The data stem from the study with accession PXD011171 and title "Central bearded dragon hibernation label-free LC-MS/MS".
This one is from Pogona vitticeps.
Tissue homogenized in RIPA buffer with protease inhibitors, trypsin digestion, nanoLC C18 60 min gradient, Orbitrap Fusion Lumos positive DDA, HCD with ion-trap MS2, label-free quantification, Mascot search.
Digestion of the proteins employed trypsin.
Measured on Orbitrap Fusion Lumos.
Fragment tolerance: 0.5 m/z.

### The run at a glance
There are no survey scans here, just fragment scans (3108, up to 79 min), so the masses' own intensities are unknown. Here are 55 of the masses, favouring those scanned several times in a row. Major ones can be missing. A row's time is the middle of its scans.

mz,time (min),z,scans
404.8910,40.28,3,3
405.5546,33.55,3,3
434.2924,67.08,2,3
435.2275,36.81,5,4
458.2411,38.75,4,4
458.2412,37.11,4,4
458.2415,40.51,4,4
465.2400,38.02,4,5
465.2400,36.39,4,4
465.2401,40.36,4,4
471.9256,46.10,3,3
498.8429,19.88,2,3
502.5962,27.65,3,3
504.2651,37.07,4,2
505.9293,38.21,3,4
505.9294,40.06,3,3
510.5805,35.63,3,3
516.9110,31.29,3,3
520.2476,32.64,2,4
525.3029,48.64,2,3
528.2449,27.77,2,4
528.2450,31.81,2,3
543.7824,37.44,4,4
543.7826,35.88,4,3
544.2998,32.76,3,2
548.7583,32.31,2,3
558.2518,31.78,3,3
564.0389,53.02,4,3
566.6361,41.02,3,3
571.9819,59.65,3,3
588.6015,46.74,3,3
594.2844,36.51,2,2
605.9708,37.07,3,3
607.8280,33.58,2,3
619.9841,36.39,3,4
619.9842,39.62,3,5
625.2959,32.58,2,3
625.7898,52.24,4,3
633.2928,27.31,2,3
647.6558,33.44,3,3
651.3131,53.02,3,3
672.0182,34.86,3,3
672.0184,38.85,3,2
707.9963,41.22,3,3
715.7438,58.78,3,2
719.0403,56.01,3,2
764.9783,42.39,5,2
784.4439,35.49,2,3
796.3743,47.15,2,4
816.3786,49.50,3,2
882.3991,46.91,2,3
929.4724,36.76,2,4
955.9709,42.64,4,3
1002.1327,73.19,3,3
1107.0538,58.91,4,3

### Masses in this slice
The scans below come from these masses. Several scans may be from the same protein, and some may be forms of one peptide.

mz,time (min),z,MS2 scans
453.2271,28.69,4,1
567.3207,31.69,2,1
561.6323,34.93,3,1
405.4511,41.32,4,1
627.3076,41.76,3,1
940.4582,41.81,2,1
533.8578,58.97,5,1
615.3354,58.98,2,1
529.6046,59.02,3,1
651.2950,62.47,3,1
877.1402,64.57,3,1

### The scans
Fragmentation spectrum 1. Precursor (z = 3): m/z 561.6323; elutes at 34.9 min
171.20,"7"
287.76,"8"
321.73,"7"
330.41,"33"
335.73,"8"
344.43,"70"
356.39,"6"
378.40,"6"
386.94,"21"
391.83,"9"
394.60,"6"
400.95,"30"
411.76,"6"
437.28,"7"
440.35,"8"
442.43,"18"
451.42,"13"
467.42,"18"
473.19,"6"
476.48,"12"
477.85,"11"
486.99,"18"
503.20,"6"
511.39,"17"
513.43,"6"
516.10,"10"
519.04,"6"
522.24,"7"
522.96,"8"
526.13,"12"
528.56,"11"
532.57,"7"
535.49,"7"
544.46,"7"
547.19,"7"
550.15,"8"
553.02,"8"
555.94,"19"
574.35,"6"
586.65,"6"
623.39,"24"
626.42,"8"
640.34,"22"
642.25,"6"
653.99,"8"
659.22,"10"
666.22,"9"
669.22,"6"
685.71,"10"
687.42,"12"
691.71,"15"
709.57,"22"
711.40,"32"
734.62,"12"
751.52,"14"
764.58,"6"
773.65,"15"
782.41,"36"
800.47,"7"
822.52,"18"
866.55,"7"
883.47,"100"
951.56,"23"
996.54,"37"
Marked peaks: 440.35 y3; 511.39 y4; 640.34 y5; 711.40 y6; 356.39 y6²⁺; 782.41 y7; 883.47 y8; 996.54 y9; 709.57 y13²⁺; 773.65 y14²⁺; 516.10 y14³⁺; 574.35 b5; 287.76 b5²⁺; 687.42 b6; 344.43 b6²⁺; 800.47 b7; 400.95 b7²⁺; 451.42 b8²⁺; 486.99 b9²⁺; 522.24 b10²⁺; 623.39 y5-NH3; 477.85 b9-H2O²⁺; 513.43 b10-H2O²⁺; 442.43 y8²⁺ or b8-H2O²⁺
Peptide matches:
1) HKGHNIITAAEAHQR (very strong)

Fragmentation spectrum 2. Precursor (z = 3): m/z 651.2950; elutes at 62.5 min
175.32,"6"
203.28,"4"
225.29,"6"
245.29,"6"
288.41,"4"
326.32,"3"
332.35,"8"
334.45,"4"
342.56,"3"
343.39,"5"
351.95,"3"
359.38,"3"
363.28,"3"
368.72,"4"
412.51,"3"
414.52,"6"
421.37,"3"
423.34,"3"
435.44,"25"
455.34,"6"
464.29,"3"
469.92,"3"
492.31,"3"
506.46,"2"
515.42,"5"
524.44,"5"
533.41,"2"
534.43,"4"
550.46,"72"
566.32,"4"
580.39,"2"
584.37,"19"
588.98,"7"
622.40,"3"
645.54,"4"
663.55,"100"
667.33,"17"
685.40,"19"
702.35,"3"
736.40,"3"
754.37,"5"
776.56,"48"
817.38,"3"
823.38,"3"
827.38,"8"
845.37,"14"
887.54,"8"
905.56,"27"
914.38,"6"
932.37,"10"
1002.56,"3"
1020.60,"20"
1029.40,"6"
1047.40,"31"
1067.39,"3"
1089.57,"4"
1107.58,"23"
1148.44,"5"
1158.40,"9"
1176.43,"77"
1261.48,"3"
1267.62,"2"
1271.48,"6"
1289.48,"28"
Marked peaks: 175.32 y1; 288.41 y2; 435.44 y3; 550.46 y4; 663.55 y5; 332.35 y5²⁺; 776.56 y6; 905.56 y7; 1020.60 y8; 1107.58 y9; 1267.62 y10; 225.29 b2; 326.32 b3; 455.34 b4; 584.37 b5; 343.39 b6²⁺; 845.37 b7; 423.34 b7²⁺; 932.37 b8; 1047.40 b9; 524.44 b9²⁺; 1176.43 b10; 588.98 b10²⁺; 1289.48 b11; 533.41 y4-NH3; 887.54 y7-H2O; 1002.56 y8-H2O; 1089.57 y9-H2O; 566.32 b5-H2O; 667.33 b6-H2O; 827.38 b7-H2O; 914.38 b8-H2O; 1029.40 b9-H2O; 1158.40 b10-H2O; 817.38 a7
Peptide matches:
1) SHTEETC[Carbamidomethyl]SDELIDFLR (very strong)

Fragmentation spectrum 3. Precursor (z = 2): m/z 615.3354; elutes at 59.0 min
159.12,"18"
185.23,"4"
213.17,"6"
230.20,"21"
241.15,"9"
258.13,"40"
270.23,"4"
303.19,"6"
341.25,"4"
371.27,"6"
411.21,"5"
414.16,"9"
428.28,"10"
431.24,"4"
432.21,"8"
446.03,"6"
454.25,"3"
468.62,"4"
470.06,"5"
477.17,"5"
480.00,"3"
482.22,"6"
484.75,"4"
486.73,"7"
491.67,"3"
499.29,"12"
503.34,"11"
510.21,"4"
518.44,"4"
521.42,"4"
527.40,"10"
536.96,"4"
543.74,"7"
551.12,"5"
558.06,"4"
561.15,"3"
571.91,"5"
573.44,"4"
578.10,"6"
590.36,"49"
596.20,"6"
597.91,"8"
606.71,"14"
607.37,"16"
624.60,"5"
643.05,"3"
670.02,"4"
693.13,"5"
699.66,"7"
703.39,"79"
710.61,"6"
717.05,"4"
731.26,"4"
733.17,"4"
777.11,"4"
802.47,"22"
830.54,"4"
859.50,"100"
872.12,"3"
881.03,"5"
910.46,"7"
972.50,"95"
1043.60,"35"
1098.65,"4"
Marked peaks: 303.19 y3; 432.21 y4; 503.34 y5; 590.36 y6; 703.39 y7; 802.47 y8; 859.50 y9; 972.50 y10; 1043.60 y11; 258.13 b2; 371.27 b3; 428.28 b4; 527.40 b5; 414.16 y4-H2O; 241.15 b2-NH3; 230.20 a2; 499.29 a5
Peptide matches:
1) WALGVISAEAGR (very strong)

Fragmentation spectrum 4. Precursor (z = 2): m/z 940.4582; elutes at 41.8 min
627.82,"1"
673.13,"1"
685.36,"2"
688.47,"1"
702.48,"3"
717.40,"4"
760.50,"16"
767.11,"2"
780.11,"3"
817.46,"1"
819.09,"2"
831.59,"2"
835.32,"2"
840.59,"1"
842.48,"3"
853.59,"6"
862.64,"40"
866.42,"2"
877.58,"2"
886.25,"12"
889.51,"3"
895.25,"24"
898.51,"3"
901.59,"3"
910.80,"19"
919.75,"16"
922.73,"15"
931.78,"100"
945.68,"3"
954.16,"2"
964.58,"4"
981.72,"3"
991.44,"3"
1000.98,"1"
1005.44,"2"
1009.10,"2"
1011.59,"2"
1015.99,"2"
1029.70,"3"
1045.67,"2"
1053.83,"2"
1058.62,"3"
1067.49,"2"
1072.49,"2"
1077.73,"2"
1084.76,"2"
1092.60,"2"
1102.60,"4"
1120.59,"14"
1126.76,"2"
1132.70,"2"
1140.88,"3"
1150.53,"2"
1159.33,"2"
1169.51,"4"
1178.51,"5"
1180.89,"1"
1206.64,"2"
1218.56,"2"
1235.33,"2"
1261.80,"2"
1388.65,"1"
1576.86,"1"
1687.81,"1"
Marked peaks: 702.48 y6; 991.44 y8; 1120.59 y9; 760.50 b6; 889.51 b7; 1178.51 b9; 1102.60 y9-H2O; 931.78 parent-H2O²⁺
Peptide matches:
1) FREVLDEC[Carbamidomethyl]EARVNSR (very strong)

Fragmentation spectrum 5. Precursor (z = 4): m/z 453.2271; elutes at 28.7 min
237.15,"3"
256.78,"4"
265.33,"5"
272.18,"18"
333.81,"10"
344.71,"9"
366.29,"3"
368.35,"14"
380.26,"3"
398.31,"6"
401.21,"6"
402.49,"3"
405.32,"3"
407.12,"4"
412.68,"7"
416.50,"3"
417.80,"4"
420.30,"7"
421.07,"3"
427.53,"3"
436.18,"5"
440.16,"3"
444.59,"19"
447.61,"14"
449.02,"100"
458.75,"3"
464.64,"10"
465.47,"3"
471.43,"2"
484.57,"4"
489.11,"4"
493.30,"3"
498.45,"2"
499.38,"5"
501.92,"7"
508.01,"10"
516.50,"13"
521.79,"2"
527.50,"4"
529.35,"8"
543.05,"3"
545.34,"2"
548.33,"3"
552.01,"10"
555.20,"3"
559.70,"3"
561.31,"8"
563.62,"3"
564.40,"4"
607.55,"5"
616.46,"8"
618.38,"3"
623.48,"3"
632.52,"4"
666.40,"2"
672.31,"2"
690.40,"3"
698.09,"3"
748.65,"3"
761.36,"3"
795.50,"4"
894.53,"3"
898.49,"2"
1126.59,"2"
Marked peaks: 272.18 y2; 401.21 y3; 529.35 y4; 666.40 y5; 333.81 y5²⁺; 795.50 y6; 894.53 y7; 447.61 y7²⁺; 516.50 y8²⁺; 344.71 y8³⁺; 552.01 y9²⁺; 368.35 y9³⁺; 616.46 y10²⁺; 698.09 y11²⁺; 458.75 b8²⁺; 898.49 b8-H2O; 449.02 parent-H2O⁴⁺
Peptide matches:
1) EGKTYEAHVEHKEPR (very strong)

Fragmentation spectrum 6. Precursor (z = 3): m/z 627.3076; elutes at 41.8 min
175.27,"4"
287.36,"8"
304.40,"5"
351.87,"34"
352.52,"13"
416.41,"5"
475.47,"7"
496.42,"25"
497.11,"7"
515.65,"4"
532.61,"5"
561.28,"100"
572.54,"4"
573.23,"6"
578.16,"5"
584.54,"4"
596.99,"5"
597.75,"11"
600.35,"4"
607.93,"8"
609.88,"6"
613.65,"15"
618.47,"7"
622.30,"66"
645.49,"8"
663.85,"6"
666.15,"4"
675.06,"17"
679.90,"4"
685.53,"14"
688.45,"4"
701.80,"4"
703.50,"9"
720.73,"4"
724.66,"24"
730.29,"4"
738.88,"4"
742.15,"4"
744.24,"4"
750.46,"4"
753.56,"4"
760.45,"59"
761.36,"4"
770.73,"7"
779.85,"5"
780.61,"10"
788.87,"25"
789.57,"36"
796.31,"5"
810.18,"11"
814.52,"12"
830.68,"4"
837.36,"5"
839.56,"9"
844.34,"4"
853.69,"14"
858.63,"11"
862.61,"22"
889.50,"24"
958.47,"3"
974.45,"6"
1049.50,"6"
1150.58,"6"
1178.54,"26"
Same neutral mass as scan 4, in a different charge state and at about the same time. The peaks in common include that scan's b6, b7 and b9.
Marked peaks: 175.27 y1; 475.47 y4; 351.87 y6²⁺; 496.42 y8²⁺; 618.47 y10²⁺; 675.06 y11²⁺; 724.66 y12²⁺; 788.87 y13²⁺; 304.40 b2; 645.49 b5; 760.45 b6; 889.50 b7; 1049.50 b8; 1178.54 b9; 703.50 b11²⁺; 810.18 b13²⁺; 853.69 b14²⁺; 685.53 y6-NH3; 814.52 y7-NH3; 761.36 b6 M+1
Peptide matches:
1) FREVLDEC[Carbamidomethyl]EARVNSR (very strong)

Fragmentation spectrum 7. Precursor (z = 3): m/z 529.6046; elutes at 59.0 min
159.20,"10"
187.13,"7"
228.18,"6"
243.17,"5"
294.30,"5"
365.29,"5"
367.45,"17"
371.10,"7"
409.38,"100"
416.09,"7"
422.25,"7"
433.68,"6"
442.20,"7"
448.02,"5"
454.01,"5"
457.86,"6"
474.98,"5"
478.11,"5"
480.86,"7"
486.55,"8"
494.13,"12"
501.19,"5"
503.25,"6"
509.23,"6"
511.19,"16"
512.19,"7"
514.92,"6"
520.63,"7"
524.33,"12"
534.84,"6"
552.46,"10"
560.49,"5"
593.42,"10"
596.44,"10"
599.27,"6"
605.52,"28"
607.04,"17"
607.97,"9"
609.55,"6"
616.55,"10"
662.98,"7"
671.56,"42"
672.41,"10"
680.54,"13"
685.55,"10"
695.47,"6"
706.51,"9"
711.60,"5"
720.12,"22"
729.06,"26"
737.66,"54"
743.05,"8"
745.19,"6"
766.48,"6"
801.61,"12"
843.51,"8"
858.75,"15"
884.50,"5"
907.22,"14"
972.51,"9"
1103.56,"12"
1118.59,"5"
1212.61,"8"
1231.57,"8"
Marked peaks: 294.30 y2; 365.29 y3; 494.13 y4; 593.42 y5; 706.51 y6; 843.51 y7; 422.25 y7²⁺; 972.51 y8; 1103.56 y9; 552.46 y9²⁺; 1231.57 y10; 616.55 y10²⁺; 680.54 y11²⁺; 737.66 y12²⁺; 228.18 b2; 671.56 y11-H2O²⁺
Peptide matches:
1) INQQMEHLVEAFK (very strong)

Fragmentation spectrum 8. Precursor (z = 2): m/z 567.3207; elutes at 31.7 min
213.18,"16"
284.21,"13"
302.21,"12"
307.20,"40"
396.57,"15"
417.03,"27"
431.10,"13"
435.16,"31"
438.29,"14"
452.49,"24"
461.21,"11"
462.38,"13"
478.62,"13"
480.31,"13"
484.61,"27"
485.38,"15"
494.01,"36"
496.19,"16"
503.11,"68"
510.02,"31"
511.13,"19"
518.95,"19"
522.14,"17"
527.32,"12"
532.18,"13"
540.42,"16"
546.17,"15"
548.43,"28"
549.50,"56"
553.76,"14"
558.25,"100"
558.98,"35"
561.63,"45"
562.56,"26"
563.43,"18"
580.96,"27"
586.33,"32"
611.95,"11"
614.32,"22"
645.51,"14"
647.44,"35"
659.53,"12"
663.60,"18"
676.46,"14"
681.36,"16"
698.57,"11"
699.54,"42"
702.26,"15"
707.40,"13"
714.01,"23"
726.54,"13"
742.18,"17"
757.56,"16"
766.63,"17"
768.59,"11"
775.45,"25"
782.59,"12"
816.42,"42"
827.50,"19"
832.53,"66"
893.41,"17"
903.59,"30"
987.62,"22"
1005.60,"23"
Marked peaks: 307.20 y2; 435.16 y3; 548.43 y4; 647.44 y5; 775.45 y6; 832.53 y7; 417.03 y7²⁺; 903.59 y8; 452.49 y8²⁺; 503.11 y9²⁺; 302.21 b3; 586.33 b6; 699.54 b7; 827.50 b8; 987.62 b9; 213.18 b2-H2O; 284.21 b3-H2O; 681.36 b7-H2O; 558.25 parent-H2O²⁺
Peptide matches:
1) [Acetyl]-STAGKVIKC[Carbamidomethyl]K (very strong)

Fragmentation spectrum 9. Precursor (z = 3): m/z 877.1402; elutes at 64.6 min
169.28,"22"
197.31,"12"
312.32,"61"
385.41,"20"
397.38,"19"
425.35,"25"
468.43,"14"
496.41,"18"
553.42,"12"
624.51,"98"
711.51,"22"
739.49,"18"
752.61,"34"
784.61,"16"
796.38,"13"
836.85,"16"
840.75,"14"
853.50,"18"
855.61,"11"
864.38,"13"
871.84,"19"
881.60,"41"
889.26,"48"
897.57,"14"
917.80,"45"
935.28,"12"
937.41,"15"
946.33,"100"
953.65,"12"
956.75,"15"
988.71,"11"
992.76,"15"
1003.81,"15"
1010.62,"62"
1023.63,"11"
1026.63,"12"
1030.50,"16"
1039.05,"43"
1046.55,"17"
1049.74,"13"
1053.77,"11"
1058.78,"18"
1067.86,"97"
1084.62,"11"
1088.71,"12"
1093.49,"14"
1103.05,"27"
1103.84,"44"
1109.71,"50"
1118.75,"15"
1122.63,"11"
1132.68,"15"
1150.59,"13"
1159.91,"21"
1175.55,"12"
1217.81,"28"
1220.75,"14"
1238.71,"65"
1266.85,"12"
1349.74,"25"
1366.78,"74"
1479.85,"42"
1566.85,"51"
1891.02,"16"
Marked peaks: 385.41 y3; 624.51 y6; 752.61 y7; 881.60 y8; 1010.62 y9; 1109.71 y10; 1238.71 y11; 1366.78 y12; 1479.85 y13; 1566.85 y14; 840.75 y15²⁺; 889.26 y16²⁺; 917.80 y17²⁺; 1891.02 y18; 946.33 y18²⁺; 1039.05 y19²⁺; 1067.86 y20²⁺; 1103.05 y21²⁺; 1159.91 y22²⁺; 1266.85 y24²⁺; 197.31 b2; 312.32 b3; 425.35 b4; 496.41 b5; 553.42 b6; 739.49 b7; 796.38 b8; 853.50 b9; 1150.59 b12; 1003.81 b19²⁺; 1220.75 y11-H2O; 1349.74 y12-NH3; 1058.78 y20-H2O²⁺; 1132.68 b12-H2O; 169.28 a2
Peptide matches:
1) PVDLAGWGGPLSLQEVEEKPAAPLR (very strong)

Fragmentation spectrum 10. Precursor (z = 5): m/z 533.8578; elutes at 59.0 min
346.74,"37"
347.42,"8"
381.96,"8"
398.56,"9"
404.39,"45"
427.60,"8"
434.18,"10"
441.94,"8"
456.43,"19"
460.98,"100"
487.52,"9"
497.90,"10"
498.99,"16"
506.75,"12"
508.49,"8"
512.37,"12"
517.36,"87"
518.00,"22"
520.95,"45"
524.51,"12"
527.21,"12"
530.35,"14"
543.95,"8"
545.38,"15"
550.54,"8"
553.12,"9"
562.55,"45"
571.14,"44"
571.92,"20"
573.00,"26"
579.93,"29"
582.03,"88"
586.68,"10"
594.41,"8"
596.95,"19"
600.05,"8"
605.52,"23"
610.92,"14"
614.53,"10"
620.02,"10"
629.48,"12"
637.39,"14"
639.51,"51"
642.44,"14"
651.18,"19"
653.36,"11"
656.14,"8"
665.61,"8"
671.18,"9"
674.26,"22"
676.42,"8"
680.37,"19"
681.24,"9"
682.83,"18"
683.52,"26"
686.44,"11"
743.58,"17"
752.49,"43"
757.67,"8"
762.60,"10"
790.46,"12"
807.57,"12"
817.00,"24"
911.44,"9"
Marked peaks: 545.38 y4; 346.74 y5²⁺; 807.57 y6; 404.39 y6²⁺; 460.98 y7²⁺; 517.36 y8²⁺; 582.03 y9²⁺; 639.51 y10²⁺; 682.83 y11²⁺; 911.44 b8; 456.43 b8²⁺; 520.95 b9²⁺; 571.14 b10²⁺; 752.49 b13²⁺; 817.00 b14²⁺; 790.46 y6-NH3
Peptide matches:
1) VNSRSHTEETC[Carbamidomethyl]SDELIDFLRTR (very strong)

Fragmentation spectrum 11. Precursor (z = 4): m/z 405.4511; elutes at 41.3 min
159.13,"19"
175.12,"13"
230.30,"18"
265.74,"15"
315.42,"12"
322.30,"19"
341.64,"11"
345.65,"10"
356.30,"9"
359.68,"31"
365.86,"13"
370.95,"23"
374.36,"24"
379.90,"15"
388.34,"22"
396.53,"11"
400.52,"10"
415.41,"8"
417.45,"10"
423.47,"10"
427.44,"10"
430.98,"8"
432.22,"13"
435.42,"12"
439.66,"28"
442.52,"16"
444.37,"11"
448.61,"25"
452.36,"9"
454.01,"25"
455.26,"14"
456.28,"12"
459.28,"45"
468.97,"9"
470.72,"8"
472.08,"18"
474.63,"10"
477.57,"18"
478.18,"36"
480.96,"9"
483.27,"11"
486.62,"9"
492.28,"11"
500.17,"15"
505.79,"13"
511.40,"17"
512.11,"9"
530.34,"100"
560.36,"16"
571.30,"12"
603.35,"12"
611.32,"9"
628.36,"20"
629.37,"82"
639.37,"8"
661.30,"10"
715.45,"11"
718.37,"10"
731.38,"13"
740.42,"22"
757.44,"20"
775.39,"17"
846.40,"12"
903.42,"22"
Marked peaks: 175.12 y1; 322.30 y2; 459.28 y3; 230.30 y3²⁺; 530.34 y4; 629.37 y5; 757.44 y6; 359.68 y9³⁺; 715.45 b7; 740.42 y6-NH3
Peptide matches:
1) SGDQRGNFQVAHFR (very strong)

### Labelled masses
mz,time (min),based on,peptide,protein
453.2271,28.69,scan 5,EGKTYEAHVEHKEPR,TRIM72
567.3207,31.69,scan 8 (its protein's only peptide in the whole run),[Acetyl]-STAGKVIKC[Carbamidomethyl]K,alcohol dehydrogenase (A0A6J0UH90) (rests on one peptide)
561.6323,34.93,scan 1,HKGHNIITAAEAHQR,TRIM72
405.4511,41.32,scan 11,SGDQRGNFQVAHFR,PEBP1
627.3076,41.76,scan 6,FREVLDEC[Carbamidomethyl]EARVNSR,UQCRH
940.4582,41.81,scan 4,FREVLDEC[Carbamidomethyl]EARVNSR,UQCRH
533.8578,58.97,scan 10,VNSRSHTEETC[Carbamidomethyl]SDELIDFLRTR,UQCRH
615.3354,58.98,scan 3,WALGVISAEAGR,TRIM72
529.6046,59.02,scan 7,INQQMEHLVEAFK,TRIM72
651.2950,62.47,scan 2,SHTEETC[Carbamidomethyl]SDELIDFLR,UQCRH
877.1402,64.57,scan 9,PVDLAGWGGPLSLQEVEEKPAAPLR,PEBP1

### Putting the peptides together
- Scans 1, 3, 5 and 7: 4 peptides of Tripartite motif-containing protein 72 (TRIM72, A0A6J0UQD9). These scans cover residues 70-82, 117-131, 360-371 and 390-404 of its 478 residues.
- Scans 2, 4, 6 and 10: 3 peptides of Cytochrome b-c1 complex subunit 6 (UQCRH, A0ABM5G7Q4). These scans cover residues 43-75 of its 88 residues.
- Scans 9 and 11: 2 peptides of Phosphatidylethanolamine-binding protein 1 (PEBP1, A0A6J0SCF1). These scans cover residues 2-26 and 142-155 of its 187 residues.